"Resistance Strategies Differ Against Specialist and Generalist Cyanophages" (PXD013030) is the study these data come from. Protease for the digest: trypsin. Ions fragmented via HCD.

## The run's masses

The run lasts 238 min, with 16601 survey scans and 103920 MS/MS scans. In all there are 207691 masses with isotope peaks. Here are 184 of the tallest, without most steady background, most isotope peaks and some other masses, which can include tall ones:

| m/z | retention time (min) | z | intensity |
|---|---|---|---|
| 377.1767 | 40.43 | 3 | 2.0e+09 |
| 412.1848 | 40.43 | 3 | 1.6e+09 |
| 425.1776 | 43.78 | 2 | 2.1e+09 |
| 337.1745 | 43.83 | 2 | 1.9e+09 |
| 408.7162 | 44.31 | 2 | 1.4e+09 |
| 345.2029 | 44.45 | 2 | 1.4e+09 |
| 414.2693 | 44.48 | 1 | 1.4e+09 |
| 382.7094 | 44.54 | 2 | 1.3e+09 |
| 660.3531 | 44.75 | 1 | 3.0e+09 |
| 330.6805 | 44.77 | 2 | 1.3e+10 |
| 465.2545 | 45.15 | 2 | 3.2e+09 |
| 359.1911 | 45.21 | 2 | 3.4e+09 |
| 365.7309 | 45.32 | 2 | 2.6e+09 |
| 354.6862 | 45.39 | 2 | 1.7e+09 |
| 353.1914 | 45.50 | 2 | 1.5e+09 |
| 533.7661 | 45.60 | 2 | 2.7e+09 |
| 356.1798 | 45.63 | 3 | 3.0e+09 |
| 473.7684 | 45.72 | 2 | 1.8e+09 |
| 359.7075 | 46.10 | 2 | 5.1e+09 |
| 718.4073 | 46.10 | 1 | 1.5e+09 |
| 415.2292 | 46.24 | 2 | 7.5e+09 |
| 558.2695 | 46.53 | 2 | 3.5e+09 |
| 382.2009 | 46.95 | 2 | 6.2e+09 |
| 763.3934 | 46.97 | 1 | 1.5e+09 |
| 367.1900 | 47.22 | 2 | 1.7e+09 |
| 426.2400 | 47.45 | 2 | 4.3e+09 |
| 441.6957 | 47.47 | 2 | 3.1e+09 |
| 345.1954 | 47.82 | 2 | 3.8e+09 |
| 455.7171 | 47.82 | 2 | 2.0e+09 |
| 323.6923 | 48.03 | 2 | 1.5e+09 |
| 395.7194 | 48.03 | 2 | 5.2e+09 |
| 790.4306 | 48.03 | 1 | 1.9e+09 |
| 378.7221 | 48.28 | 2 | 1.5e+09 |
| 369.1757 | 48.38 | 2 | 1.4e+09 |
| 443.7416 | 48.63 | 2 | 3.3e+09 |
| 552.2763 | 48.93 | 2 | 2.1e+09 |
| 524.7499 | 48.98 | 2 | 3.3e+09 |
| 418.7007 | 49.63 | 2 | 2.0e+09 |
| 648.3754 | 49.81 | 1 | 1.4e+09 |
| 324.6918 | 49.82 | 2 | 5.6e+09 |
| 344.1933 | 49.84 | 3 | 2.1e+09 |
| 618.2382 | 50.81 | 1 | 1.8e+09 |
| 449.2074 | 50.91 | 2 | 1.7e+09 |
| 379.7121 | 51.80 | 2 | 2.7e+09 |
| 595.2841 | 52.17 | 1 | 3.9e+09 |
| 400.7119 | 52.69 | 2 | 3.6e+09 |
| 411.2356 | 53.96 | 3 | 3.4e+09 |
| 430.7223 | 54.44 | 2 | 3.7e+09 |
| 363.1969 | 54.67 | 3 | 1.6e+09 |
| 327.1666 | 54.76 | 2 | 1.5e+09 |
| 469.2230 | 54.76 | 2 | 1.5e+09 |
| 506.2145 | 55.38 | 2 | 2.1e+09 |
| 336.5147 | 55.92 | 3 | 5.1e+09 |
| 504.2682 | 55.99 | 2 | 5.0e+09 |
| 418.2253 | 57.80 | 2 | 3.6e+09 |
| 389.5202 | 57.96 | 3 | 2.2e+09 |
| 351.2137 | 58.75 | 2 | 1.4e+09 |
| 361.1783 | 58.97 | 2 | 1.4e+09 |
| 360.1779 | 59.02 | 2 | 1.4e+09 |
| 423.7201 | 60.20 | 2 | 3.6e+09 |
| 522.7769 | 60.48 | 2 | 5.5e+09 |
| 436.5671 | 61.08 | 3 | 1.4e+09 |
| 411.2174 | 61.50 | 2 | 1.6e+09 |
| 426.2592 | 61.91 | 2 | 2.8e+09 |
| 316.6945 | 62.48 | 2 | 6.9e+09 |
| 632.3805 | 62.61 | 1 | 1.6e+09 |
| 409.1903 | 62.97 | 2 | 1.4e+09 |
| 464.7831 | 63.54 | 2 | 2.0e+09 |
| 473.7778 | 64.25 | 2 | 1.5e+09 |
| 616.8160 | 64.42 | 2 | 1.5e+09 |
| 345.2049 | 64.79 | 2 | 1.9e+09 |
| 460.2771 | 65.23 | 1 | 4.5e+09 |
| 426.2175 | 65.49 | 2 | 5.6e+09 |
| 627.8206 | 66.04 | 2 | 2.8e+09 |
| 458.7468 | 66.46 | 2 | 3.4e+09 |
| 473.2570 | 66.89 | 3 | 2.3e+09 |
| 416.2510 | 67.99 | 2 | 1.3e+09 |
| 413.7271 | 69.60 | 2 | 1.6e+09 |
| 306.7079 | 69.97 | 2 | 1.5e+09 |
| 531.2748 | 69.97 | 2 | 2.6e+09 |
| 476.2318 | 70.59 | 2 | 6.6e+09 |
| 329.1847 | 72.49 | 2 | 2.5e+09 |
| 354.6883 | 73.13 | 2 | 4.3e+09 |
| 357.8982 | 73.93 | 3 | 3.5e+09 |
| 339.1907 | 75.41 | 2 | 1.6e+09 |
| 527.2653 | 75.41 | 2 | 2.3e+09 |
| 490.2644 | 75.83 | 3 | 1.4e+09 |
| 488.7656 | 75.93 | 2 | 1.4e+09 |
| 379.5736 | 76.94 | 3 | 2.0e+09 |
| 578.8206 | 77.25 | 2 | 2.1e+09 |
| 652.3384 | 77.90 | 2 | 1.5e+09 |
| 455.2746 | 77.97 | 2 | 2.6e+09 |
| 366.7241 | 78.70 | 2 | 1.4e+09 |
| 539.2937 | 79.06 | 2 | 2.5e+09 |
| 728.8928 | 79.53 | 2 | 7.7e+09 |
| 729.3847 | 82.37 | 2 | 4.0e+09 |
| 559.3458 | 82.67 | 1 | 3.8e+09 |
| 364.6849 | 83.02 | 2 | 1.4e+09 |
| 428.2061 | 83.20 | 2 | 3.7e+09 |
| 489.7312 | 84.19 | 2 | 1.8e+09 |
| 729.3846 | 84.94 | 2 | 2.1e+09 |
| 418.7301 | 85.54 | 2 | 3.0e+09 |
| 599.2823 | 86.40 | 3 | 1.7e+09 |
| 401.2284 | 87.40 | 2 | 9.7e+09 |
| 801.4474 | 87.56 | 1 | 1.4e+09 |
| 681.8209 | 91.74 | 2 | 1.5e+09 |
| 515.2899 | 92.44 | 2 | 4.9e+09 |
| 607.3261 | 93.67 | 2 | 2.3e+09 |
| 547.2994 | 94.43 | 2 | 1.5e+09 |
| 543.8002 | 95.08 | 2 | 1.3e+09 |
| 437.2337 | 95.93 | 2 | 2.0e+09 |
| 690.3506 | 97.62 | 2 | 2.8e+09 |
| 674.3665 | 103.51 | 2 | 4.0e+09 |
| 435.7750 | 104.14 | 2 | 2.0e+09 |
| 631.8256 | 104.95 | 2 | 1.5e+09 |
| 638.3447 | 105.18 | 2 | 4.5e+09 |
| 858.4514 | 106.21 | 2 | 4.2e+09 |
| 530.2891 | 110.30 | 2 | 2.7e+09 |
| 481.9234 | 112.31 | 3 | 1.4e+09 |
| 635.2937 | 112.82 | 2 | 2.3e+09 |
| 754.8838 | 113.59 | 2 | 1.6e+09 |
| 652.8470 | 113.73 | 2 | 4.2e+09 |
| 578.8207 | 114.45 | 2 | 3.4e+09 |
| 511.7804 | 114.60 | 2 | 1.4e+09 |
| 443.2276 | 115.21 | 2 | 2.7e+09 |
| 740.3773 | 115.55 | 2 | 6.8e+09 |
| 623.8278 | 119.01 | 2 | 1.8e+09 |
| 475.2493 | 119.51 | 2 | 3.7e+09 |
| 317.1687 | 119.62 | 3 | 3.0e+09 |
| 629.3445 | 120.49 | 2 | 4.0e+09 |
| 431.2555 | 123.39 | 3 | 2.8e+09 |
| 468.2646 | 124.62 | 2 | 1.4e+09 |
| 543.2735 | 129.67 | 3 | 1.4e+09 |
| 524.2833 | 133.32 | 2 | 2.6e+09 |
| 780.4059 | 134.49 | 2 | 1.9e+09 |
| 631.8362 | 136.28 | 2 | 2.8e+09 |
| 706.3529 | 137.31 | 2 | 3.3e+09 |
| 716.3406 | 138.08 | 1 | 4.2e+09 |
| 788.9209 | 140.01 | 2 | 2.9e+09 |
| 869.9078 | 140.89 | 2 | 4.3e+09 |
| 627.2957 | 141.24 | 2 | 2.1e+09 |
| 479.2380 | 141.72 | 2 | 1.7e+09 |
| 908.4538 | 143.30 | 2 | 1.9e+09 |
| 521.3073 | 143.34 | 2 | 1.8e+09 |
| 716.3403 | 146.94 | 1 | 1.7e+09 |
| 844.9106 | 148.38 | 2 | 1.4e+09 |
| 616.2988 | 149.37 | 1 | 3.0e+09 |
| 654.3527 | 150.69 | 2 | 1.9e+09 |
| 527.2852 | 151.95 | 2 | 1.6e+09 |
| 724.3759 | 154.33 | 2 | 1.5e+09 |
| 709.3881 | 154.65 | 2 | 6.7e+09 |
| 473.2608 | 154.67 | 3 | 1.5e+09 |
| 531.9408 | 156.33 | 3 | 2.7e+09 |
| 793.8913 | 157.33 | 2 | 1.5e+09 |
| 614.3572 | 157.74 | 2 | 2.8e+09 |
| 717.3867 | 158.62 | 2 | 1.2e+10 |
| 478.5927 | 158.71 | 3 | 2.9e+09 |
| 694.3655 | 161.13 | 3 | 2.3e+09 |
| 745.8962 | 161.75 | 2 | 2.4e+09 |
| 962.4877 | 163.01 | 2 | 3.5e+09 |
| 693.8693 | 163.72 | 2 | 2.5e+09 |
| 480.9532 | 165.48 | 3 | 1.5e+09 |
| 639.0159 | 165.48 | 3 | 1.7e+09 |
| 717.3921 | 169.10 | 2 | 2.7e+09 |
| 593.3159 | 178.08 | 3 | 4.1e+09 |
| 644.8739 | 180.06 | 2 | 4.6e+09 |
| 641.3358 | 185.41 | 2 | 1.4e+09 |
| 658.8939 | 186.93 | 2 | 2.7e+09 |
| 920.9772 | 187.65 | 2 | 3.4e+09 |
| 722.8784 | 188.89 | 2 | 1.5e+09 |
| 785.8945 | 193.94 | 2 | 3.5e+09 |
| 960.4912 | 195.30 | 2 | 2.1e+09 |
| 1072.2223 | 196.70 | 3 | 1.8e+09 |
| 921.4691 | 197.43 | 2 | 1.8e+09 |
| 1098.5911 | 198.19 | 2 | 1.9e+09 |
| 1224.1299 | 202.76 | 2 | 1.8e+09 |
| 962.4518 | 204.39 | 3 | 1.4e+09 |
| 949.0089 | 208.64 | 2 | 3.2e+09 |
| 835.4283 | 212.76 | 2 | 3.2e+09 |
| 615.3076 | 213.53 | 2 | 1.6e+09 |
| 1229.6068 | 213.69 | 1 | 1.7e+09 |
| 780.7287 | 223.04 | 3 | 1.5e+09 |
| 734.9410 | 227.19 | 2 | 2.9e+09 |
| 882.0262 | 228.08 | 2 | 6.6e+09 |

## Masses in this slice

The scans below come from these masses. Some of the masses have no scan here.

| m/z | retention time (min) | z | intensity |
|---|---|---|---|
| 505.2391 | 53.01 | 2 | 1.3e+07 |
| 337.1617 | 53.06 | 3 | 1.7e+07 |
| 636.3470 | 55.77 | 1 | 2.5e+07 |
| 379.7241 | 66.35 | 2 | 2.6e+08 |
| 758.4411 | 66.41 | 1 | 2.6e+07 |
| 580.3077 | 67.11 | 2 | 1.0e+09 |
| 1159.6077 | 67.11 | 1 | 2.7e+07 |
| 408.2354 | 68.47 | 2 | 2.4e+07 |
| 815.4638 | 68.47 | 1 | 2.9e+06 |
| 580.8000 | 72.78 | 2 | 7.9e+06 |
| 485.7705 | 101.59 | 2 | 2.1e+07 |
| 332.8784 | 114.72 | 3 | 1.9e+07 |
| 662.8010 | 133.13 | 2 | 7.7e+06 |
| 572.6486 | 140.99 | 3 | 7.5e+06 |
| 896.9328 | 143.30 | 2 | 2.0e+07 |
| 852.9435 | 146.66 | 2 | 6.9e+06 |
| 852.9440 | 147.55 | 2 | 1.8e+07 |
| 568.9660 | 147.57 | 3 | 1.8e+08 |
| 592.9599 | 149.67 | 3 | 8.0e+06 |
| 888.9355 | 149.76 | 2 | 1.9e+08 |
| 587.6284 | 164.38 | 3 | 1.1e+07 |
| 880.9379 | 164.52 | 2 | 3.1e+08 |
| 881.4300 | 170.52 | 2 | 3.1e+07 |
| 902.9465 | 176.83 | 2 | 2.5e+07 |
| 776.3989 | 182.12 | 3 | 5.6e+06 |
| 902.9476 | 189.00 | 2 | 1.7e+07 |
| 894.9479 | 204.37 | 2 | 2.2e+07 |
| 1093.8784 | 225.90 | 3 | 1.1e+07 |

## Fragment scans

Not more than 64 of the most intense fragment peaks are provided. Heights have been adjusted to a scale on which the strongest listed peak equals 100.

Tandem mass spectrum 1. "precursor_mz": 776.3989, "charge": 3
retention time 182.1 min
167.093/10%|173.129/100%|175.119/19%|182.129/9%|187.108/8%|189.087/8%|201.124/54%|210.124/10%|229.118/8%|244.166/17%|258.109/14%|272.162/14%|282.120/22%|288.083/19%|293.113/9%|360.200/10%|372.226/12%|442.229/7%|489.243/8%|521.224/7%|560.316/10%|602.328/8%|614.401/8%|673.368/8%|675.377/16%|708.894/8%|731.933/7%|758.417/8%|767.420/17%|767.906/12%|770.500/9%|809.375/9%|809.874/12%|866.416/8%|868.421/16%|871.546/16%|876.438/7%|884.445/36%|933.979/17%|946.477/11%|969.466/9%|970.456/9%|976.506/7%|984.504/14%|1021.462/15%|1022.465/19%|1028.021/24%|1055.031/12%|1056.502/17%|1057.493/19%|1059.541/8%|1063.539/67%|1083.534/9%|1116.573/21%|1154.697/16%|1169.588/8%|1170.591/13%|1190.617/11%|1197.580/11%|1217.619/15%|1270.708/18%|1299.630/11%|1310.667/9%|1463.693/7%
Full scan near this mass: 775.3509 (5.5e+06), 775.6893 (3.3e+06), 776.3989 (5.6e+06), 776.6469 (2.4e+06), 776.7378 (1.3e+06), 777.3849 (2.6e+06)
Interpretation: TVASTVSQEILNHC[Carbamidomethyl]LAIEGQR at M+1
Reliability: very strong, 99%
What each peak is:
m/z 173.129: a2
m/z 175.119: y1
m/z 187.108: int VS
m/z 189.087: int ST
m/z 201.124: b2
m/z 244.166: a3
m/z 258.109: int QE
m/z 272.162: b3
m/z 360.200: y3
m/z 442.229: b5-H2O
m/z 489.243: y4
m/z 602.328: y5
m/z 673.368: y6
m/z 884.445: y15 2+
m/z 933.979: y16 2+
m/z 946.477: y8
m/z 984.504: y17 2+
m/z 1028.021: y18 2+
m/z 1055.031: y19-NH3 2+
m/z 1063.539: y19 2+
m/z 1083.534: y9
m/z 1197.580: y10
m/z 1310.667: y11

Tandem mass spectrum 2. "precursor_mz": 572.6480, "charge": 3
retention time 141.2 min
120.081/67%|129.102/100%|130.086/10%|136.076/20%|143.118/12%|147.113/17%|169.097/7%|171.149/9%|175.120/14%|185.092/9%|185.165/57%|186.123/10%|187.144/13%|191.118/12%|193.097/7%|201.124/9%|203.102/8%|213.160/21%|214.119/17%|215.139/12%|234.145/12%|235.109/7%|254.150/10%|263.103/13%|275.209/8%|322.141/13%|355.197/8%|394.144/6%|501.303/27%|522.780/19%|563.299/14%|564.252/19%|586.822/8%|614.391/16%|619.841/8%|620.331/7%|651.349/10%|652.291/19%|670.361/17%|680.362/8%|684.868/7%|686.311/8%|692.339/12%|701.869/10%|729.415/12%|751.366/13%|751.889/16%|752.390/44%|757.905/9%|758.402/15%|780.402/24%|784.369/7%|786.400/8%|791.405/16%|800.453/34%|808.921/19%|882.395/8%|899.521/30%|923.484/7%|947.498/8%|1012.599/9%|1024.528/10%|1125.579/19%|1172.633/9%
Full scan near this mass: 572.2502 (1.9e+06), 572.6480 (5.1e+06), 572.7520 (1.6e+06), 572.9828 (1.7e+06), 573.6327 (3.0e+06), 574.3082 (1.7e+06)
Interpretation: VLTTEC[Carbamidomethyl]IVADLPEKK
Reliability: very strong, 99%
What each peak is:
m/z 129.102: y1-H2O
m/z 130.086: y1-NH3
m/z 147.113: y1
m/z 185.165: a2
m/z 213.160: b2
m/z 275.209: y2
m/z 355.197: int PEK
m/z 501.303: y4
m/z 586.822: y10 2+
m/z 614.391: y5
m/z 651.349: y11 2+
m/z 686.311: b6-H2O
m/z 701.869: y12 2+
m/z 729.415: y6
m/z 752.390: y13 2+
m/z 800.453: y7
m/z 899.521: y8
m/z 1012.599: y9
m/z 1172.633: y10

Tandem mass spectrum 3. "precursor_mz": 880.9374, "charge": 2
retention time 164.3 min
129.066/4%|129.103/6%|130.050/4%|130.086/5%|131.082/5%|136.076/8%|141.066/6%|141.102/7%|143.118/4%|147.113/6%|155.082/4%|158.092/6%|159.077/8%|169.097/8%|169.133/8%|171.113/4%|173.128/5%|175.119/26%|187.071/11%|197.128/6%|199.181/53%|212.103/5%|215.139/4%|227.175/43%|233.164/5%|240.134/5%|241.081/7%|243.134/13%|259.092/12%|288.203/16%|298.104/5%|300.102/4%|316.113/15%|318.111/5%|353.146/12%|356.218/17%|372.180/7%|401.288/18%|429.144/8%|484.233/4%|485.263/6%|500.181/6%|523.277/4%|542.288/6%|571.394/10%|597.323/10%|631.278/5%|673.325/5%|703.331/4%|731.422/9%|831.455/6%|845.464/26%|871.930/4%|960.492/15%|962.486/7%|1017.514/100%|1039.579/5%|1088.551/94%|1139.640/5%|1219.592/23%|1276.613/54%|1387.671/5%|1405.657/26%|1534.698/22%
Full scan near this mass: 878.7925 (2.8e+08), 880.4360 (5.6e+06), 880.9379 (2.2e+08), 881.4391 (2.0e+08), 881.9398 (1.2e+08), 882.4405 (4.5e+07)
Interpretation: LLEEGMAGDNC[Carbamidomethyl]GLLLR
Reliability: very strong, 99%
What each peak is:
m/z 129.066: int AG
m/z 143.118: int GL-CO
m/z 158.092: y1-NH3
m/z 159.077: int EG-CO
m/z 171.113: int GL
m/z 175.119: y1
m/z 187.071: int EG
m/z 199.181: a2
m/z 215.139: int LE-CO
m/z 227.175: b2
m/z 241.081: int EE-H2O
m/z 243.134: int LE
m/z 259.092: int EE
m/z 288.203: y2
m/z 298.104: int EEG-H2O
m/z 300.102: int EGM-H2O
m/z 316.113: int EEG
m/z 318.111: int EGM
m/z 356.218: b3
m/z 401.288: y3
m/z 485.263: b4
m/z 542.288: b5
m/z 571.394: y5
m/z 673.325: b6
m/z 703.331: y13 2+
m/z 731.422: y6
m/z 845.464: y7
m/z 871.930: parent-H2O 2+
m/z 960.492: y8
m/z 1017.514: y9
m/z 1088.551: y10
m/z 1219.592: y11
m/z 1276.613: y12
m/z 1405.657: y13
m/z 1534.698: y14

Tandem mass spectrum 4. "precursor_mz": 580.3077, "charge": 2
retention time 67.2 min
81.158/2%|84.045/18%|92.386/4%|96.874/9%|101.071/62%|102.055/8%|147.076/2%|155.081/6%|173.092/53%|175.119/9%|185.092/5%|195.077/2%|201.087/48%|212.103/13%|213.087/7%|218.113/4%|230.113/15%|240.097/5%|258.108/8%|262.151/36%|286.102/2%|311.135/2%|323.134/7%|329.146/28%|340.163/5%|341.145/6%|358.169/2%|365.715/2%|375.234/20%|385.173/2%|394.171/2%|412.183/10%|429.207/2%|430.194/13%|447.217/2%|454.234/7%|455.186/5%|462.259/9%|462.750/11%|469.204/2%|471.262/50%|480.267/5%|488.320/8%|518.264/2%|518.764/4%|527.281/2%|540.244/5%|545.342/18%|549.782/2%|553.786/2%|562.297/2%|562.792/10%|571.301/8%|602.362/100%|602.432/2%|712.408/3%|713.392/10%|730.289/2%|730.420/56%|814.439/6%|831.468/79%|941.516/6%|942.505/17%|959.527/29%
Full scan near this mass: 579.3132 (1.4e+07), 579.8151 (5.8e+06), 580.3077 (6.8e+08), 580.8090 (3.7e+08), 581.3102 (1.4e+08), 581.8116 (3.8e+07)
Interpretation: AEQTQGGLISR
Reliability: very strong, 99%
What each peak is:
m/z 84.045: Imm-E-H2O
m/z 101.071: Imm-Q
m/z 102.055: Imm-E
m/z 173.092: a2
m/z 175.119: y1
m/z 201.087: b2
m/z 212.103: int QT-H2O
m/z 230.113: int QT
m/z 240.097: int EQ-H2O
m/z 258.108: int EQ
m/z 262.151: y2
m/z 311.135: b3-H2O
m/z 329.146: b3
m/z 365.715: y7 2+
m/z 375.234: y3
m/z 412.183: b4-H2O
m/z 430.194: b4
m/z 471.262: y9-H2O 2+
m/z 480.267: y9 2+
m/z 488.320: y4
m/z 540.244: b5-H2O
m/z 545.342: y5
m/z 571.301: parent-H2O 2+
m/z 602.362: y6
m/z 712.408: y7-H2O
m/z 713.392: y7-NH3
m/z 730.420: y7
m/z 814.439: y8-NH3
m/z 831.468: y8
m/z 941.516: y9-H2O
m/z 942.505: y9-NH3
m/z 959.527: y9

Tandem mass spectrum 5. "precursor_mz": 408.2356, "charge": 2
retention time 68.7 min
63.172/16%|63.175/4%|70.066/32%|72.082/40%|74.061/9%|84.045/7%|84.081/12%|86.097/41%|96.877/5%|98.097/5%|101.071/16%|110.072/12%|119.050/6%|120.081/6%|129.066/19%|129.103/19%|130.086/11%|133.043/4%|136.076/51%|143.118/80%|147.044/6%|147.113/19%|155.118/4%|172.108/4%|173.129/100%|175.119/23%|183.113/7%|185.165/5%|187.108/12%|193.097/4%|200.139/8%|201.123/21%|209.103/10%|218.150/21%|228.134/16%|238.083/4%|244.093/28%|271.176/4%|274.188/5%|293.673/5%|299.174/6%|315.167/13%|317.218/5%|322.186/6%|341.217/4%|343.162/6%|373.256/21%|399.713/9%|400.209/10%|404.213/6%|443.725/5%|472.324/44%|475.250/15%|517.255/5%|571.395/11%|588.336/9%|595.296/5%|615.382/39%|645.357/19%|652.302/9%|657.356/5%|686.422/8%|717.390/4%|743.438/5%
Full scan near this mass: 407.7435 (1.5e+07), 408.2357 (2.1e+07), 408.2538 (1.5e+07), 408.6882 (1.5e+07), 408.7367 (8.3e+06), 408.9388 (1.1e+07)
Interpretation: [Carbamidomethyl]-LGIAADAK
Reliability: strong, 90%
What each peak is:
m/z 84.081: Imm-K-NH3
m/z 86.097: Imm-L/I
m/z 129.103: y1-H2O
m/z 130.086: y1-NH3
m/z 143.118: a1
m/z 147.113: y1
m/z 200.139: a2
m/z 201.123: y2-NH3
m/z 218.150: y2
m/z 228.134: b2
m/z 315.167: y3-H2O
m/z 341.217: b3
m/z 404.213: y4
m/z 475.250: y5
m/z 588.336: y6
m/z 645.357: y7

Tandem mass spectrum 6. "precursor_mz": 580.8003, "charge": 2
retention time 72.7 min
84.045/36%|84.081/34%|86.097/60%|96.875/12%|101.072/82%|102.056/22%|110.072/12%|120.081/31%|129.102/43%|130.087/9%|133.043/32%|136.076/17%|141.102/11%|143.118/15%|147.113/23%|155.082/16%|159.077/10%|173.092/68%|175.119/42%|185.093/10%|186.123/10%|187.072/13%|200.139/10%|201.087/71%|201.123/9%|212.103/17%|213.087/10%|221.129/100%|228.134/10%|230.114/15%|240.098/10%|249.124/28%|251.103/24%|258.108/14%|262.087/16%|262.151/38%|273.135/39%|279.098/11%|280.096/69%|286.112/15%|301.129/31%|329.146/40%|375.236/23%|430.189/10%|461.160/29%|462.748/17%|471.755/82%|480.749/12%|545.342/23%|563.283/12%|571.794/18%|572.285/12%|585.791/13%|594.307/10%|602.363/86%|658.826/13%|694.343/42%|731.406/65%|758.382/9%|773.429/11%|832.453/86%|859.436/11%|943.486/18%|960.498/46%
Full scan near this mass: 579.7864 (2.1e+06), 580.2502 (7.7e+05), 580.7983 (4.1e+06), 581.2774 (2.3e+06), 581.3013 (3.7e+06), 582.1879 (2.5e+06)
Compared with scan 4, this peptide measures about 0.99 Da heavier. Shared peaks include that scan's b2, b3, b4, y1, y2, y3, y5 and y6. Moved by the same mass: that scan's y7 to 731.406, y8 to 832.453.
Interpretation: AEQTQ[Deamidated]GGLISR
Reliability: very strong, 99%
What each peak is:
m/z 84.045: Imm-E-H2O
m/z 86.097: Imm-L/I
m/z 101.072: Imm-Q
m/z 102.056: Imm-E
m/z 159.077: int Q[Deamidated]G-CO
m/z 173.092: a2
m/z 175.119: y1
m/z 187.072: int Q[Deamidated]G
m/z 201.087: b2
m/z 201.123: int IS
m/z 212.103: int QT-H2O
m/z 228.134: int GGL
m/z 230.114: int QT
m/z 240.098: int EQ-H2O
m/z 258.108: int EQ
m/z 262.151: y2
m/z 329.146: b3
m/z 375.236: y3
m/z 430.189: b4
m/z 471.755: y9-H2O 2+
m/z 545.342: y5
m/z 571.794: parent-H2O 2+
m/z 572.285: parent-NH3 2+
m/z 602.363: y6
m/z 731.406: y7
m/z 832.453: y8
m/z 943.486: y9-NH3

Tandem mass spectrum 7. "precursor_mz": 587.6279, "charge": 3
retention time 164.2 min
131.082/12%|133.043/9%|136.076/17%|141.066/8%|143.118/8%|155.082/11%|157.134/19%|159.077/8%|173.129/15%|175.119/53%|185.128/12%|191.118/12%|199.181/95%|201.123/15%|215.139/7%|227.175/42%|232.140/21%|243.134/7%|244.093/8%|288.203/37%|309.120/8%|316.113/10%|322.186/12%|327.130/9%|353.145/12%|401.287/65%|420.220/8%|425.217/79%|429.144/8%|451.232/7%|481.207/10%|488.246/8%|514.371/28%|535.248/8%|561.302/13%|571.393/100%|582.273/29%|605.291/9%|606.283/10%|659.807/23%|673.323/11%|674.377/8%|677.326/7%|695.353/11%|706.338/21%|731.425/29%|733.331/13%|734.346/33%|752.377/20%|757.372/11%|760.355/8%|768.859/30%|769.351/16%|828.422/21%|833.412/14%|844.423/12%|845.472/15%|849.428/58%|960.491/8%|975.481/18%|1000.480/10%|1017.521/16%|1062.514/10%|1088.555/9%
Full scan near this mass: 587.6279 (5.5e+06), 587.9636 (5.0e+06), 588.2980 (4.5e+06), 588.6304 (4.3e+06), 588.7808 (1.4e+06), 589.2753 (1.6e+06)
Same neutral mass as scan 3, at another charge and at about the same time. The peaks in common include that scan's y2, y3, y5, y6, y7, y8, y9 and y10.
Interpretation: LLEEGMAGDNC[Carbamidomethyl]GLLLR
Reliability: very strong, 99%
What each peak is:
m/z 133.043: Imm-C(cam)
m/z 175.119: y1
m/z 199.181: a2
m/z 215.139: int LE-CO
m/z 227.175: b2
m/z 243.134: int LE
m/z 244.093: int AGD
m/z 288.203: y2
m/z 316.113: int EEG
m/z 401.287: y3
m/z 514.371: y4
m/z 571.393: y5
m/z 673.323: b6
m/z 731.425: y6
m/z 845.472: y7
m/z 960.491: y8
m/z 1000.480: y9-NH3
m/z 1017.521: y9
m/z 1088.555: y10

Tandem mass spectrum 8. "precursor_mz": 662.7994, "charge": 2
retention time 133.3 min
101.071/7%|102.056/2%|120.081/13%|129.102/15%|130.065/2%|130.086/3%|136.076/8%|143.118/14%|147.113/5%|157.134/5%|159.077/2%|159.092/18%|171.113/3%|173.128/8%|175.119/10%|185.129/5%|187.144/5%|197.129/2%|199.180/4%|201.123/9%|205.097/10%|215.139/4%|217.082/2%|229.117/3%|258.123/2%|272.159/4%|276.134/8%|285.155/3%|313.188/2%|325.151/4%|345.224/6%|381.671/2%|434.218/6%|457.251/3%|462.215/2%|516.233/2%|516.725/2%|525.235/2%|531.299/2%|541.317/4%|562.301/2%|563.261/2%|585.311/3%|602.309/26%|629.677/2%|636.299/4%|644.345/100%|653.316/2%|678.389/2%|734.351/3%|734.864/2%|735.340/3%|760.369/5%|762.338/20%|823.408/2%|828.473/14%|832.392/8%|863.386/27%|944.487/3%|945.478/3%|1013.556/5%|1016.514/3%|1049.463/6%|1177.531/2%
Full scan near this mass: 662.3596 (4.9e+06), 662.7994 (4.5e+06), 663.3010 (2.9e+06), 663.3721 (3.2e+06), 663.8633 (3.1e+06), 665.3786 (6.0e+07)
Interpretation: FGAWTC[Carbamidomethyl]PAC[Carbamidomethyl]VR
Reliability: very strong, 99%
What each peak is:
m/z 120.081: Imm-F
m/z 159.092: Imm-W
m/z 175.119: y1
m/z 205.097: b2
m/z 258.123: b3-H2O
m/z 276.134: b3
m/z 381.671: y6 2+
m/z 434.218: y3
m/z 462.215: b4
m/z 516.233: y8-H2O 2+
m/z 516.725: y8-NH3 2+
m/z 525.235: y8 2+
m/z 563.261: b5
m/z 602.309: y5
m/z 762.338: y6
m/z 863.386: y7
m/z 1049.463: y8
m/z 1177.531: y10

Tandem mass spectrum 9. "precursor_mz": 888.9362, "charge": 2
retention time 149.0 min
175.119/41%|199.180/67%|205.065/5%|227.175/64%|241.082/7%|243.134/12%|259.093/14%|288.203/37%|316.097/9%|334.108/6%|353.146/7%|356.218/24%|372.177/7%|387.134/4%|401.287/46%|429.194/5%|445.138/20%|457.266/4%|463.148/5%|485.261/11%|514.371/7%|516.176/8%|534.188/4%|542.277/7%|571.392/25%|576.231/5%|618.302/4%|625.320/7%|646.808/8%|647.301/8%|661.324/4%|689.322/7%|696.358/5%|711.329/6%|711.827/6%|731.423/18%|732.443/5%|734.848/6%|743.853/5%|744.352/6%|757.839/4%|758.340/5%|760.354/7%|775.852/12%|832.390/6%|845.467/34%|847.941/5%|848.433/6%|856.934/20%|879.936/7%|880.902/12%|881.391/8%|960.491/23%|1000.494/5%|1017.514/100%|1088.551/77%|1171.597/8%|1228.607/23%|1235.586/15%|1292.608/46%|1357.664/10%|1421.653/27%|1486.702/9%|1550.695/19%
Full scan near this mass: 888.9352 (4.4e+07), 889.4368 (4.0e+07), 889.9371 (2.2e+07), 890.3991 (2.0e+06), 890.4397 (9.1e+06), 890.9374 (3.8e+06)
Relative to scan 7, this peptide measures about 16.00 Da heavier. Shared peaks include that scan's y3, y4, y5, y6, y7, y8, y9 and y10. Shifted by that mass: that scan's b6 to 689.322.
Interpretation: LLEEGM[Oxidation]AGDNC[Carbamidomethyl]GLLLR
Reliability: very strong, 99%
What each peak is:
m/z 175.119: y1
m/z 199.180: a2
m/z 205.065: int GM[Oxidation]
m/z 227.175: b2
m/z 241.082: int EE-H2O
m/z 243.134: int LE
m/z 259.093: int EE
m/z 288.203: y2
m/z 316.097: int EGM[Oxidation]-H2O
m/z 334.108: int EGM[Oxidation]
m/z 356.218: b3
m/z 372.177: int LEE
m/z 401.287: y3
m/z 457.266: a4
m/z 463.148: int EEGM[Oxidation]
m/z 485.261: b4
m/z 514.371: y4
m/z 542.277: b5
m/z 571.392: y5
m/z 618.302: y11 2+
m/z 625.320: b6-CH4SO
m/z 646.808: y12 2+
m/z 661.324: a6
m/z 689.322: b6
m/z 696.358: b7-CH4SO
m/z 711.329: y13 2+
m/z 711.827: y13 2+ isotope
m/z 731.423: y6
m/z 743.853: y14-CH4SO 2+
m/z 744.352: y14-CH4SO 2+ isotope
m/z 760.354: b7
m/z 775.852: y14 2+
m/z 832.390: y15 2+
m/z 845.467: y7
m/z 856.934: parent-CH4SO 2+
m/z 879.936: parent-H2O 2+
m/z 960.491: y8
m/z 1000.494: y9-NH3
m/z 1017.514: y9
m/z 1088.551: y10
m/z 1228.607: y12-CH4SO
m/z 1235.586: y11
m/z 1292.608: y12
m/z 1421.653: y13
m/z 1486.702: y14-CH4SO
m/z 1550.695: y14

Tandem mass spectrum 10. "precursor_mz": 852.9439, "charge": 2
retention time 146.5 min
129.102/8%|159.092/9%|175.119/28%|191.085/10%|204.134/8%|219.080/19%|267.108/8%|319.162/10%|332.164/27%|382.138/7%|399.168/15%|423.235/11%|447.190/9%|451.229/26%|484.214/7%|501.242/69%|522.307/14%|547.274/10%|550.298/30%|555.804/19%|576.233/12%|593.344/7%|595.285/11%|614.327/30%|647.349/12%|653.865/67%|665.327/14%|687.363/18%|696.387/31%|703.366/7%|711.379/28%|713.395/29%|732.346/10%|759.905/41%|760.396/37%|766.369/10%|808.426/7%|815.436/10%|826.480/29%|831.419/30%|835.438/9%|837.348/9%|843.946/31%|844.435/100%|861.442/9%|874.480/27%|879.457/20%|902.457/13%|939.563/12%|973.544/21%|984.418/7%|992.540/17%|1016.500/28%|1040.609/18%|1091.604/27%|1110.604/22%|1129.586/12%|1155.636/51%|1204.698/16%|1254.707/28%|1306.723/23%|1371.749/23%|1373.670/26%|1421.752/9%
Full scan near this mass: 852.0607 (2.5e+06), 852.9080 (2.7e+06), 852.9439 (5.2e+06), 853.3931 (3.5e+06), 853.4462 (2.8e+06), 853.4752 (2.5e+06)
Interpretation: WPDPVHVNITGGGVTR
Reliability: very strong, 99%
What each peak is:
m/z 159.092: Imm-W
m/z 175.119: y1
m/z 399.168: b3
m/z 555.804: y11 2+
m/z 595.285: b5
m/z 647.349: y7
m/z 653.865: y13 2+
m/z 711.379: y14 2+
m/z 732.346: b6
m/z 759.905: y15 2+
m/z 831.419: b7
m/z 843.946: parent-H2O 2+
m/z 844.435: parent-NH3 2+
m/z 874.480: y9
m/z 973.544: y10
m/z 1110.604: y11
m/z 1306.723: y13
m/z 1421.752: y14
Probably co-isolated: LAEHVDTLIVIPNDR (2+, m/z 852.97): b4 451.229, y4 501.242, b5 550.298, y5 614.327, b6 665.327, y6 713.395, b7 766.369, y7 826.480, b8 879.457, y8 939.563, b9 992.540, y9 1040.609, b10 1091.604, y10 1155.636, b11 1204.698, y11 1254.707

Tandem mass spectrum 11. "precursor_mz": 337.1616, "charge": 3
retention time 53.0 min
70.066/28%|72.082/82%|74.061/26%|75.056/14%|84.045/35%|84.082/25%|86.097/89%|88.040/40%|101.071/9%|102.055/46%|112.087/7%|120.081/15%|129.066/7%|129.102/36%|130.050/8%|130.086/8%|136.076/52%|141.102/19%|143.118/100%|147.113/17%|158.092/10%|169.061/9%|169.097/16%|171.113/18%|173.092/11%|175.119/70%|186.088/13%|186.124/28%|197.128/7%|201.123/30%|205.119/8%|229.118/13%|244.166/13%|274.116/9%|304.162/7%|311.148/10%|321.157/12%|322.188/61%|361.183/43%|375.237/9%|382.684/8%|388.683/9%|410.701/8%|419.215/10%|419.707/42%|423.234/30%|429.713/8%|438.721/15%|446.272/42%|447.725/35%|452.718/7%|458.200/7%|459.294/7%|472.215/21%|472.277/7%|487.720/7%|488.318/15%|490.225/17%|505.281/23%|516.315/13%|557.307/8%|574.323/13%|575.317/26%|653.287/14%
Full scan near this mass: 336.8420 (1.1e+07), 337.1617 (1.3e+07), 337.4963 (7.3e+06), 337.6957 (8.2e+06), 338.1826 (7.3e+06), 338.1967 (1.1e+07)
Interpretation: DGREETFR
Reliability: very strong, 99%
What each peak is:
m/z 74.061: Imm-T
m/z 84.045: Imm-E-H2O
m/z 88.040: a1
m/z 102.055: Imm-E
m/z 112.087: Imm-R-NH3
m/z 120.081: Imm-F
m/z 158.092: y1-NH3
m/z 175.119: y1
m/z 311.148: b3-H2O
m/z 322.188: y2
m/z 410.701: y6-NH3 2+
m/z 419.215: y6 2+
m/z 423.234: y3
m/z 438.721: y7-H2O 2+
m/z 447.725: y7 2+
m/z 458.200: b4
m/z 472.215: int GREE

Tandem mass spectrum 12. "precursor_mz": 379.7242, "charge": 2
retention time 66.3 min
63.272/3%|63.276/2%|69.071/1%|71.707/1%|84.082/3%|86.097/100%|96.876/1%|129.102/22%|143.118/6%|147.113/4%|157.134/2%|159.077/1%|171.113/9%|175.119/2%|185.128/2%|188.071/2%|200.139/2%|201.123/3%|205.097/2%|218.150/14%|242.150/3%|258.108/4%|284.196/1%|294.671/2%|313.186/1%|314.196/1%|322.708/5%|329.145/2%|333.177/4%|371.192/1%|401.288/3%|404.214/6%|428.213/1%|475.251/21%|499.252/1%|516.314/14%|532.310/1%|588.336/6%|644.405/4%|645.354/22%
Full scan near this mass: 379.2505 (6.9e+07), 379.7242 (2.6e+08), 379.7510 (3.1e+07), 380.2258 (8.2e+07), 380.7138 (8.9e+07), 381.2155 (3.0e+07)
Compared with scan 5, the neutral mass is about 57.02 Da lighter. Shared peaks include scan 5's y1, y2, y4, y5, y6 and y7. Moved by the same mass: scan 5's b2 to 171.113, b3 to 284.196.
Interpretation: LGIAADAK
Reliability: very strong, 99%
What each peak is:
m/z 84.082: Imm-K-NH3
m/z 86.097: Imm-L/I
m/z 129.102: y1-H2O
m/z 143.118: a2
m/z 147.113: y1
m/z 157.134: int IA-CO
m/z 171.113: b2
m/z 185.128: int IA
m/z 200.139: y2-H2O
m/z 201.123: y2-NH3
m/z 218.150: y2
m/z 242.150: int GIA
m/z 258.108: int AAD
m/z 284.196: b3
m/z 294.671: y6 2+
m/z 313.186: int GIAA
m/z 329.145: int AADA
m/z 333.177: y3
m/z 371.192: int IAAD
m/z 404.214: y4
m/z 475.251: y5
m/z 588.336: y6
m/z 645.354: y7

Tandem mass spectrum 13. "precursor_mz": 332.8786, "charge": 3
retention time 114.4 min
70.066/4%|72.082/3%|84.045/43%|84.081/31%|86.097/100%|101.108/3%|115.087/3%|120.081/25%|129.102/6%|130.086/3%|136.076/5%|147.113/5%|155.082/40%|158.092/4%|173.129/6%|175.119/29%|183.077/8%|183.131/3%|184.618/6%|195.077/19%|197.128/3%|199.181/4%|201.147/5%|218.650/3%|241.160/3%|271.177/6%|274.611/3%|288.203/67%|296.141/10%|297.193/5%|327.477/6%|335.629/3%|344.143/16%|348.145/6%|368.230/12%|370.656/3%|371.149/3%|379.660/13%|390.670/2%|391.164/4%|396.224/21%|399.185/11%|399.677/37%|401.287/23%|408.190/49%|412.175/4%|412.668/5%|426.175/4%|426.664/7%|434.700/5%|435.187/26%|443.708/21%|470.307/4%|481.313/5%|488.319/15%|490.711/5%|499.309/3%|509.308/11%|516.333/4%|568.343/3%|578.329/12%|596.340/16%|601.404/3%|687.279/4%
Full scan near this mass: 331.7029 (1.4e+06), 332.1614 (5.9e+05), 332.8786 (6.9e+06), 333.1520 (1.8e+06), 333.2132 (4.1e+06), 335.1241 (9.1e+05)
Interpretation: no confident match

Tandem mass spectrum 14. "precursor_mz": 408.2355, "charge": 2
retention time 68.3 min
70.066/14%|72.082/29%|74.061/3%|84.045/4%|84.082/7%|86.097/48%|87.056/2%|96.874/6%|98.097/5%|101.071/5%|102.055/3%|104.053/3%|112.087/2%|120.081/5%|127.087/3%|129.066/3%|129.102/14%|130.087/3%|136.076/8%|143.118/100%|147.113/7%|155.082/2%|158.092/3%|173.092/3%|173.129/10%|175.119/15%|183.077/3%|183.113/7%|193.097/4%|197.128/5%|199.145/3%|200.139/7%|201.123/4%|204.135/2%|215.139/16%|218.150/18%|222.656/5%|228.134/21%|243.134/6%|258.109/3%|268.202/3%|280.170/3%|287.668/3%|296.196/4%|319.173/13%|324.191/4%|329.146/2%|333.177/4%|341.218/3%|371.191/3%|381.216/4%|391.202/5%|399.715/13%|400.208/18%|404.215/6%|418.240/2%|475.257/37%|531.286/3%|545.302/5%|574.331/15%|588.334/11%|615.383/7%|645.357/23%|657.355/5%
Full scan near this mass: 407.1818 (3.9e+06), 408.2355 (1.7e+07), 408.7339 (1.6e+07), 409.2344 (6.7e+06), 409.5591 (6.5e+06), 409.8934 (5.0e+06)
The same precursor as scan 5 and at about the same time. Shared peaks include that scan's b2, b3, y1, y2, y4, y6 and y7.
Interpretation: [Carbamidomethyl]-LGIAADAK
Reliability: strong, 85%
Next best: something else [very weak, 15%]
What each peak is:
m/z 84.082: Imm-K-NH3
m/z 86.097: Imm-L/I
m/z 129.102: y1-H2O
m/z 130.087: y1-NH3
m/z 143.118: a1
m/z 147.113: y1
m/z 200.139: a2
m/z 201.123: y2-NH3
m/z 218.150: y2
m/z 228.134: b2
m/z 258.109: int AAD
m/z 329.146: int AADA
m/z 333.177: y3
m/z 341.218: b3
m/z 371.191: int IAAD
m/z 404.215: y4
m/z 588.334: y6
m/z 645.357: y7

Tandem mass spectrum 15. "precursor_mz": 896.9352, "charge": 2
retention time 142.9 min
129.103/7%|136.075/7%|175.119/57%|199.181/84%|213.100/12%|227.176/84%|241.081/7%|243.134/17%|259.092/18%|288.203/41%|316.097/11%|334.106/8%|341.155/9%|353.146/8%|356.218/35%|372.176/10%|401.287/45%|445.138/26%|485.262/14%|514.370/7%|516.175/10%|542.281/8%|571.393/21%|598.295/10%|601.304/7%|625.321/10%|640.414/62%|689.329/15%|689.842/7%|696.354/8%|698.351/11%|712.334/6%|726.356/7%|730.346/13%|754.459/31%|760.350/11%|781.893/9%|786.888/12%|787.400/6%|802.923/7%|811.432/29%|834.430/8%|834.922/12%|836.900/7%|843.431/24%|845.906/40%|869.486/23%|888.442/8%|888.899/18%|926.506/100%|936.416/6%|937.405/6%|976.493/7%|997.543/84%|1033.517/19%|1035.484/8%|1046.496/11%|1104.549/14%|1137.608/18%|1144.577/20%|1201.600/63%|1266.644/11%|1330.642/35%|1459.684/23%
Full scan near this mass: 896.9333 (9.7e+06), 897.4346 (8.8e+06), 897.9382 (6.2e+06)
Compared with scan 7, this peptide measures about 31.99 Da heavier. Shared peaks include that scan's b2, y1, y2, y3, y4 and y5.
Interpretation: LLEEGM[Dioxidation]AGDNC[Carbamidomethyl]GLLLR
Reliability: strong, 85%
Next best: something else [very weak, 15%]
What each peak is:
m/z 175.119: y1
m/z 199.181: a2
m/z 227.176: b2
m/z 288.203: y2
m/z 356.218: b3
m/z 372.176: int LEE
m/z 401.287: y3
m/z 485.262: b4
m/z 514.370: y4
m/z 542.281: b5
m/z 571.393: y5

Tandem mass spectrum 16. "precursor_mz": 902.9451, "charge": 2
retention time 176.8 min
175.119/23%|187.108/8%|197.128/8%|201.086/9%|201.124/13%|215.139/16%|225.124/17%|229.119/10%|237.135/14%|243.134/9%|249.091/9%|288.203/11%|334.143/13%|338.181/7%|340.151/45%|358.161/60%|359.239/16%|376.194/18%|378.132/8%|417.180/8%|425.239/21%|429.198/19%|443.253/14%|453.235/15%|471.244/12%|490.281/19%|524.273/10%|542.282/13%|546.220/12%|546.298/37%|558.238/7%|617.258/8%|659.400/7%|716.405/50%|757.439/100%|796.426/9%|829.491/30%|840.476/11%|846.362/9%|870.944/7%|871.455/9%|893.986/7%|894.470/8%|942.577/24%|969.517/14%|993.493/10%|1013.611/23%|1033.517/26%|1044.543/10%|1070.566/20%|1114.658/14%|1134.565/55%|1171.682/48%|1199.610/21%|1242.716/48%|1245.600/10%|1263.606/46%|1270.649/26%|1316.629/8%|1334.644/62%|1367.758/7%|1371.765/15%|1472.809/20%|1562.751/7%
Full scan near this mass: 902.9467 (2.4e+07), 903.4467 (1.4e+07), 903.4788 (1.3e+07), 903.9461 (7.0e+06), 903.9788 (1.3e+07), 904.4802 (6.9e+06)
Interpretation: ELDIAETEM[Oxidation]PGLMALR
Reliability: very strong, 99%
What each peak is:
m/z 175.119: y1
m/z 201.086: int AE
m/z 201.124: int LD-CO
m/z 215.139: a2
m/z 225.124: b2-H2O
m/z 229.119: int LD
m/z 243.134: b2
m/z 288.203: y2
m/z 340.151: b3-H2O
m/z 358.161: b3
m/z 359.239: y3
m/z 378.132: int TEM[Oxidation]
m/z 429.198: int DIAE
m/z 443.253: a4
m/z 453.235: b4-H2O
m/z 471.244: b4
m/z 490.281: y4
m/z 524.273: b5-H2O
m/z 542.282: b5
m/z 757.439: y7
m/z 840.476: y8-CH4SO
m/z 870.944: parent-CH4SO 2+
m/z 969.517: y9-CH4SO
m/z 1033.517: y9
m/z 1070.566: y10-CH4SO
m/z 1134.565: y10
m/z 1199.610: y11-CH4SO
m/z 1245.600: y11-H2O
m/z 1263.606: y11
m/z 1270.649: y12-CH4SO
m/z 1316.629: y12-H2O
m/z 1334.644: y12
m/z 1562.751: y14
Probably co-isolated: SVM[Oxidation]TEAGTALLGIGIGSGR (2+, m/z 903.48): b2 187.108, b3 334.143, y4 376.194, y6 546.298, y8 716.405, y9 829.491, y10 942.577, y11 1013.611, y12 1114.658, y13 1171.682, y14 1242.716, y15 1371.765, y16 1472.809

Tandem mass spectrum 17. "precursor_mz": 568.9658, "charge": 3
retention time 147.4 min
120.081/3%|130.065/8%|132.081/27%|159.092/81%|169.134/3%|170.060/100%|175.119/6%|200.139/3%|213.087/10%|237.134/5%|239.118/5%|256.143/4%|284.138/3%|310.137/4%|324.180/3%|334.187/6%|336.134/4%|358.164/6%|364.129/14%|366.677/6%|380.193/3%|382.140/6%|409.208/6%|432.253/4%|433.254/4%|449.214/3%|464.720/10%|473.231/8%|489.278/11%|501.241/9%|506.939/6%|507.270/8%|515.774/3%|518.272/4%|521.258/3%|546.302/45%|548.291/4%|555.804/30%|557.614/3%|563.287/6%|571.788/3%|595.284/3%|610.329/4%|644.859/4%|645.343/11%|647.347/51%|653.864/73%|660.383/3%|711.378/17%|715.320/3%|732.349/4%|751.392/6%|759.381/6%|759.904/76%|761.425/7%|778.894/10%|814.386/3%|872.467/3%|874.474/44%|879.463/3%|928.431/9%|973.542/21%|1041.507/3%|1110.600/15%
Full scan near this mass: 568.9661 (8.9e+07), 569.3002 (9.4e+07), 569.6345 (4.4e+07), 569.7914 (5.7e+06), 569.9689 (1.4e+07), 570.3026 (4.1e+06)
Same neutral mass as scan 10, at another charge. The peaks in common include scan 10's y7, y9, y10, y11, y11 2+, y13 2+, y14 2+ and y15 2+.
Interpretation: WPDPVHVNITGGGVTR
Reliability: very strong, 99%
What each peak is:
m/z 159.092: Imm-W
m/z 175.119: y1
m/z 213.087: int PD
m/z 237.134: int VH
m/z 256.143: a2
m/z 284.138: b2
m/z 310.137: int PDP
m/z 324.180: y7 2+
m/z 334.187: int PVH
m/z 366.677: b6 2+
m/z 409.208: int PDPV
m/z 432.253: y4
m/z 433.254: int PVHV
m/z 449.214: int DPVH
m/z 464.720: b8-NH3 2+
m/z 473.231: b8 2+
m/z 489.278: y5
m/z 506.939: y15 3+
m/z 507.270: y15 3+ isotope
m/z 521.258: b9-NH3 2+
m/z 546.302: y6
m/z 555.804: y11 2+
m/z 563.287: parent-NH3 3+
m/z 571.788: b10-NH3 2+
m/z 595.284: b5
m/z 644.859: y13-H2O 2+
m/z 647.347: y7
m/z 653.864: y13 2+
m/z 660.383: int PVHVNI
m/z 711.378: y14 2+
m/z 732.349: b6
m/z 751.392: y15-NH3 2+
m/z 759.904: y15 2+
m/z 874.474: y9
m/z 928.431: b8-NH3
m/z 973.542: y10
m/z 1041.507: b9-NH3
m/z 1110.600: y11

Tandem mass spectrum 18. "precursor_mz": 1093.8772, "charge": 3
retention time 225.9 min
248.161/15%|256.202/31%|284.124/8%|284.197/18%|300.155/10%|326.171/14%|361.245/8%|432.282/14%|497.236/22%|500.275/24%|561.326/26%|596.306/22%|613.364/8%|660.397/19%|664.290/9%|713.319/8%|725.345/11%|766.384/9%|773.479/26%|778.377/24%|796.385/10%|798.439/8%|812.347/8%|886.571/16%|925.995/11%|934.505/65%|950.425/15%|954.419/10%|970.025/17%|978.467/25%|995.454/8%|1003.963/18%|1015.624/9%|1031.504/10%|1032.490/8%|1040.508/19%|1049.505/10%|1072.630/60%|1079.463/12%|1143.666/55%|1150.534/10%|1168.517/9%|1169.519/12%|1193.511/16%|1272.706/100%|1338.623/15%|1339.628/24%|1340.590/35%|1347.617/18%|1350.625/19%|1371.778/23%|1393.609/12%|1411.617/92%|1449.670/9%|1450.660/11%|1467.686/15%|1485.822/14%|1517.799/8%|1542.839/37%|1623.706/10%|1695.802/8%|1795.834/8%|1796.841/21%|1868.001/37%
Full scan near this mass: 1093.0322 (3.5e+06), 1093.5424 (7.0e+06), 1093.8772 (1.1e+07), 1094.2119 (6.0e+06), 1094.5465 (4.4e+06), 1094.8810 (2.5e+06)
Interpretation: AKGM[Oxidation]STSVGDEGGFAPDLGNVEAGEILVEAITK at M+1
Reliability: very strong, 99%
What each peak is:
m/z 248.161: y2
m/z 284.124: int APD
m/z 300.155: int VEA
m/z 326.171: int PDL
m/z 361.245: y3
m/z 432.282: y4
m/z 497.236: int PDLGN
m/z 561.326: y5
m/z 596.306: int PDLGNV
m/z 660.397: y6
m/z 773.479: y7
m/z 778.377: b8
m/z 812.347: b17 2+
m/z 886.571: y8
m/z 925.995: y18-NH3 2+
m/z 934.505: y18 2+
m/z 950.425: b10
m/z 954.419: b20 2+
m/z 970.025: y19 2+
m/z 995.454: b21-NH3 2+
m/z 1003.963: b21 2+
m/z 1072.630: y10
m/z 1079.463: b11
m/z 1143.666: y11
m/z 1193.511: b13
m/z 1272.706: y12
m/z 1340.590: b14
m/z 1347.617: b15-CH4SO
m/z 1371.778: y13
m/z 1393.609: b15-H2O
m/z 1411.617: b15
m/z 1485.822: y14
m/z 1542.839: y15
m/z 1623.706: b17
m/z 1868.001: y18

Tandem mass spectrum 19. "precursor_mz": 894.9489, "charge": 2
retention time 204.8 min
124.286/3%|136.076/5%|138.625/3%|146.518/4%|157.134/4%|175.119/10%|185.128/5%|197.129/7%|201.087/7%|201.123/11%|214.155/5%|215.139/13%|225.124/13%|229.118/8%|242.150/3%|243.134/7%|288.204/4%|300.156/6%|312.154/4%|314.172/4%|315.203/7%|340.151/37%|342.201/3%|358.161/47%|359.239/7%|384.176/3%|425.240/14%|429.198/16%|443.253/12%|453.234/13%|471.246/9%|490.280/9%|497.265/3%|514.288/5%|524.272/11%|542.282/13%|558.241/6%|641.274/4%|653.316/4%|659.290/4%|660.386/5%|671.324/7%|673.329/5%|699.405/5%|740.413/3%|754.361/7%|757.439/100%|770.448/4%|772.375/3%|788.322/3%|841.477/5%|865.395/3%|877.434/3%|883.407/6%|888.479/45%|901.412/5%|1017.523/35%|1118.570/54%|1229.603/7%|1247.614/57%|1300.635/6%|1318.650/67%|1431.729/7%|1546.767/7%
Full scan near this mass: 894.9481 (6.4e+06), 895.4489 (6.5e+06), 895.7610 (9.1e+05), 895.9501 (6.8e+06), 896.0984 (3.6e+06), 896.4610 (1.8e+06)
Against scan 16, this peptide measures about 15.99 Da lighter. The peaks in common include scan 16's b3, b4, b5, y1, y2, y3, y4 and y7. Shifted by that mass: that scan's y9 to 1017.523, y10 to 1118.570, y11 to 1247.614, y12 to 1318.650, y14 to 1546.767.
Interpretation: ELDIAETEMPGLMALR
Reliability: very strong, 99%
What each peak is:
m/z 157.134: int IA-CO
m/z 175.119: y1
m/z 185.128: int IA
m/z 201.087: int AE
m/z 201.123: int LD-CO
m/z 215.139: a2
m/z 225.124: b2-H2O
m/z 229.118: int LD
m/z 243.134: b2
m/z 288.204: y2
m/z 300.156: int DIA
m/z 314.172: int IAE
m/z 340.151: b3-H2O
m/z 342.201: int LDI
m/z 358.161: b3
m/z 359.239: y3
m/z 429.198: int DIAE
m/z 443.253: a4
m/z 453.234: b4-H2O
m/z 471.246: b4
m/z 490.280: y4
m/z 514.288: a5
m/z 524.272: b5-H2O
m/z 542.282: b5
m/z 653.316: b6-H2O
m/z 660.386: y6
m/z 671.324: b6
m/z 740.413: y7-NH3
m/z 754.361: b7-H2O
m/z 757.439: y7
m/z 772.375: b7
m/z 883.407: b8-H2O
m/z 888.479: y8
m/z 901.412: b8
m/z 1017.523: y9
m/z 1118.570: y10
m/z 1229.603: y11-H2O
m/z 1247.614: y11
m/z 1300.635: y12-H2O
m/z 1318.650: y12
m/z 1431.729: y13
m/z 1546.767: y14

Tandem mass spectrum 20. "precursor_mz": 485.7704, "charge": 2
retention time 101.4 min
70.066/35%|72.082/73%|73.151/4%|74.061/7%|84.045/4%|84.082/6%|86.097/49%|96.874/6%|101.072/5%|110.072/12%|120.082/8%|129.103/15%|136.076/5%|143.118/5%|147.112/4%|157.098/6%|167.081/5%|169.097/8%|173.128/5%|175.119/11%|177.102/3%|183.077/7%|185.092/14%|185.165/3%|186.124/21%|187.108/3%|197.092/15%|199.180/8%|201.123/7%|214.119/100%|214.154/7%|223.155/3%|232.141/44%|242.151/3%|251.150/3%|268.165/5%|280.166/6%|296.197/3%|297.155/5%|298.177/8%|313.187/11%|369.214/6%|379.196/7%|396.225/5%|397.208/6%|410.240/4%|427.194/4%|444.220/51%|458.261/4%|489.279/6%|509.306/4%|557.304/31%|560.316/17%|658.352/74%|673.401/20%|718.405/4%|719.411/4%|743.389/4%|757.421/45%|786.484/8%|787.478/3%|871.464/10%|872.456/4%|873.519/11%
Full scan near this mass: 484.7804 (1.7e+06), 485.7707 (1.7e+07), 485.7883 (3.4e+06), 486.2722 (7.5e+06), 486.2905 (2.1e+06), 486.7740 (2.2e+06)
Interpretation: VNVTLPDGR
Reliability: very strong, 99%
What each peak is:
m/z 70.066: Imm-P
m/z 72.082: Imm-V
m/z 74.061: Imm-T
m/z 86.097: Imm-L/I
m/z 173.128: int VT-CO
m/z 175.119: y1
m/z 186.124: a2
m/z 197.092: b2-NH3
m/z 201.123: int VT
m/z 214.119: b2
m/z 232.141: y2
m/z 313.187: b3
m/z 396.225: b4-H2O
m/z 397.208: b4-NH3
m/z 427.194: y4-NH3
m/z 444.220: y4
m/z 509.306: b5-H2O
m/z 557.304: y5
m/z 658.352: y6
m/z 757.421: y7
m/z 871.464: y8

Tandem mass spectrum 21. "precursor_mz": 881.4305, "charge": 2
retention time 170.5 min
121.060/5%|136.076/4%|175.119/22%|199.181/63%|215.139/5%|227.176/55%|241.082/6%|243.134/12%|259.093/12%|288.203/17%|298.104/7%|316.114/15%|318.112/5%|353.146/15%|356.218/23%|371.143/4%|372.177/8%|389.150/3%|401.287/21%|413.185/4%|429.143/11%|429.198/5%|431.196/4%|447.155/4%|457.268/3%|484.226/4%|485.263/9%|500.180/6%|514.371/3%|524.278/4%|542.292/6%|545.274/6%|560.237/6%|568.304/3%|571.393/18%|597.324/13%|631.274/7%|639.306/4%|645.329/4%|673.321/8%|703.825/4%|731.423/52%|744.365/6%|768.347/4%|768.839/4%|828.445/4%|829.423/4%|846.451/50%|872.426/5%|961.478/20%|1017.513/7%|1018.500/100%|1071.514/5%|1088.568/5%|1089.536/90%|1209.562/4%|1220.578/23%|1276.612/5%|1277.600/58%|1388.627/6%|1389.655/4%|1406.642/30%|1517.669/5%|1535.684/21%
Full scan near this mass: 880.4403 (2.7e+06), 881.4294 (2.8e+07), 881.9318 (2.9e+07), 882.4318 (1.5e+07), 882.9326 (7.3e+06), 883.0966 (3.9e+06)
Against scan 7, the neutral mass is about 0.98 Da heavier. Recurring here: that scan's b2, b6, y1, y2, y3, y4, y5 and y6. Moved by the same mass: scan 7's y7 to 846.451, y8 to 961.478, y9 to 1018.500, y10 to 1089.536.
Interpretation: LLEEGMAGDN[Deamidated]C[Carbamidomethyl]GLLLR
Reliability: very strong, 99%
What each peak is:
m/z 175.119: y1
m/z 199.181: a2
m/z 215.139: int LE-CO
m/z 227.176: b2
m/z 241.082: int EE-H2O
m/z 243.134: int LE
m/z 259.093: int EE
m/z 288.203: y2
m/z 298.104: int EEG-H2O
m/z 316.114: int EEG
m/z 318.112: int EGM
m/z 356.218: b3
m/z 372.177: int LEE
m/z 389.150: int EGMA
m/z 401.287: y3
m/z 429.198: int LEEG
m/z 447.155: int EEGM
m/z 457.268: a4
m/z 485.263: b4
m/z 514.371: y4
m/z 524.278: b5-H2O
m/z 545.274: y10 2+
m/z 571.393: y5
m/z 639.306: y12 2+
m/z 645.329: a6
m/z 673.321: b6
m/z 703.825: y13 2+
m/z 731.423: y6
m/z 744.365: b7
m/z 768.347: y14 2+
m/z 829.423: y7-NH3
m/z 846.451: y7
m/z 872.426: parent-H2O 2+
m/z 961.478: y8
m/z 1018.500: y9
m/z 1089.536: y10
m/z 1220.578: y11
m/z 1277.600: y12
m/z 1388.627: y13-H2O
m/z 1406.642: y13
m/z 1517.669: y14-H2O
m/z 1535.684: y14

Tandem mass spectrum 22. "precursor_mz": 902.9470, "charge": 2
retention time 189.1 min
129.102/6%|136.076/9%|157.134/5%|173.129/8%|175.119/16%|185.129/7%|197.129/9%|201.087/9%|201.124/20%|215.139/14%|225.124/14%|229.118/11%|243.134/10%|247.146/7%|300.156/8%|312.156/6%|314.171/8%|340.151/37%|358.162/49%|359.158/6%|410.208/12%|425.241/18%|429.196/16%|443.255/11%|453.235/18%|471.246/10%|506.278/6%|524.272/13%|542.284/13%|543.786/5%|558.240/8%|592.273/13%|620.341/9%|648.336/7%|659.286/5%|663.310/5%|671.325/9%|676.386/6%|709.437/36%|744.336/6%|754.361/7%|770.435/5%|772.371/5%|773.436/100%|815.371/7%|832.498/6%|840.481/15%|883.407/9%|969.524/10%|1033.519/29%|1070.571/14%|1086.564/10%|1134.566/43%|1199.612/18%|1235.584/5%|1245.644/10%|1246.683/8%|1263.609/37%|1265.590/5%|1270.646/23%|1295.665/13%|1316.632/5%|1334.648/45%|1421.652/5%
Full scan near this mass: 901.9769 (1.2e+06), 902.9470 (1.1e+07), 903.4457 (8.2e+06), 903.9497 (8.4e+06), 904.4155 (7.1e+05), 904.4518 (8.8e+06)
Same precursor as scan 16, but 12 min later. A modification may sit on another residue here, which would move the fragments between the two sites. The peaks in common include scan 16's b3, b4, b5, y1, y9, y10, y11 and y12.
Interpretation: ELDIAETEMPGLM[Oxidation]ALR
Reliability: very strong, 99%
What each peak is:
m/z 157.134: int IA-CO
m/z 175.119: y1
m/z 185.129: int IA
m/z 201.087: int AE
m/z 201.124: int LD-CO
m/z 215.139: a2
m/z 225.124: b2-H2O
m/z 229.118: int LD
m/z 243.134: b2
m/z 300.156: int DIA
m/z 314.171: int IAE
m/z 340.151: b3-H2O
m/z 358.162: b3
m/z 429.196: int DIAE
m/z 453.235: b4-H2O
m/z 471.246: b4
m/z 506.278: y4
m/z 524.272: b5-H2O
m/z 542.284: b5
m/z 671.325: b6
m/z 676.386: y6
m/z 709.437: y7-CH4SO
m/z 754.361: b7-H2O
m/z 772.371: b7
m/z 773.436: y7
m/z 840.481: y8-CH4SO
m/z 883.407: b8-H2O
m/z 969.524: y9-CH4SO
m/z 1033.519: y9
m/z 1070.571: y10-CH4SO
m/z 1134.566: y10
m/z 1199.612: y11-CH4SO
m/z 1263.609: y11
m/z 1270.646: y12-CH4SO
m/z 1316.632: y12-H2O
m/z 1334.648: y12

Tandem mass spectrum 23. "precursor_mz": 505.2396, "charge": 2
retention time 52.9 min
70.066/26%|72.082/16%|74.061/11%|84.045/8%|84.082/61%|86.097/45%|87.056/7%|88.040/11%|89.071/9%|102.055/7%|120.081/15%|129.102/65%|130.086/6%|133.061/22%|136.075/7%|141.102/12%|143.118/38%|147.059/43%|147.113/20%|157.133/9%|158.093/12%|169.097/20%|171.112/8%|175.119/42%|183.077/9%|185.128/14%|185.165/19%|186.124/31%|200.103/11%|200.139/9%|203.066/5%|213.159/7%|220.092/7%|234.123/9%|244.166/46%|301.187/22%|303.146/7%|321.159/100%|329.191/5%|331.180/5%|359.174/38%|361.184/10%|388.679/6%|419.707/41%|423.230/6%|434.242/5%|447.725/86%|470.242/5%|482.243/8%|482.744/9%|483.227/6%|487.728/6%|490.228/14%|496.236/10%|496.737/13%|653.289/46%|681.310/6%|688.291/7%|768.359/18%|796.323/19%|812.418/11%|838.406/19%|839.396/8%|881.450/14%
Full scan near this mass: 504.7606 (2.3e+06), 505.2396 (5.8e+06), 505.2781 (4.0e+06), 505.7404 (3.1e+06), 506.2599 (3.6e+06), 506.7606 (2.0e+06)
Interpretation: DGREETFR
Reliability: very strong, 99%
What each peak is:
m/z 74.061: Imm-T
m/z 84.045: Imm-E-H2O
m/z 88.040: a1
m/z 102.055: Imm-E
m/z 120.081: Imm-F
m/z 158.093: y1-NH3
m/z 175.119: y1
m/z 447.725: y7 2+
m/z 496.236: parent-H2O 2+
m/z 496.737: parent-H2O 2+ isotope
m/z 688.291: b6

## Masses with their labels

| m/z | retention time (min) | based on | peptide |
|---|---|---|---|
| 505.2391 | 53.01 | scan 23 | DGREETFR |
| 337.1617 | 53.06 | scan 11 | DGREETFR |
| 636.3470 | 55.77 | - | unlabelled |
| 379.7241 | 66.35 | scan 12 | LGIAADAK |
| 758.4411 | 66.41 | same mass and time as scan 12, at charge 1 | LGIAADAK |
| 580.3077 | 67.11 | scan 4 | AEQTQGGLISR |
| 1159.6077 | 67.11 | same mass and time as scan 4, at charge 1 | AEQTQGGLISR |
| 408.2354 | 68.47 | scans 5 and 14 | [Carbamidomethyl]-LGIAADAK |
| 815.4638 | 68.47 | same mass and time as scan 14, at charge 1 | [Carbamidomethyl]-LGIAADAK |
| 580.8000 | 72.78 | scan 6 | AEQTQ[Deamidated]GGLISR |
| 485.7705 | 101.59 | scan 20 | VNVTLPDGR |
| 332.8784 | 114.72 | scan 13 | unlabelled |
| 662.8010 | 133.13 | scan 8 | FGAWTC[Carbamidomethyl]PAC[Carbamidomethyl]VR |
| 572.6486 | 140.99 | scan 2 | VLTTEC[Carbamidomethyl]IVADLPEKK |
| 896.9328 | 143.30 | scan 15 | LLEEGM[Dioxidation]AGDNC[Carbamidomethyl]GLLLR |
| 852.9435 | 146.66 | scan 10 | WPDPVHVNITGGGVTR |
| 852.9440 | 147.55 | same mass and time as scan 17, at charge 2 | WPDPVHVNITGGGVTR |
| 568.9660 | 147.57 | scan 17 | WPDPVHVNITGGGVTR |
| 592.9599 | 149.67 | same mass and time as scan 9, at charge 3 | LLEEGM[Oxidation]AGDNC[Carbamidomethyl]GLLLR |
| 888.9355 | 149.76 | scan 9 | LLEEGM[Oxidation]AGDNC[Carbamidomethyl]GLLLR |
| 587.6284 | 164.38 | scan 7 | LLEEGMAGDNC[Carbamidomethyl]GLLLR |
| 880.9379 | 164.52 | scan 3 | LLEEGMAGDNC[Carbamidomethyl]GLLLR |
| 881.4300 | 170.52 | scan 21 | LLEEGMAGDN[Deamidated]C[Carbamidomethyl]GLLLR |
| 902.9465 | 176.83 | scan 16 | ELDIAETEM[Oxidation]PGLMALR |
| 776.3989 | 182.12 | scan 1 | TVASTVSQEILNHC[Carbamidomethyl]LAIEGQR at M+1 |
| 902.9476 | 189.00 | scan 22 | ELDIAETEMPGLM[Oxidation]ALR |
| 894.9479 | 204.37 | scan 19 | ELDIAETEMPGLMALR |
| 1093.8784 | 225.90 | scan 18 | AKGM[Oxidation]STSVGDEGGFAPDLGNVEAGEILVEAITK at M+1 |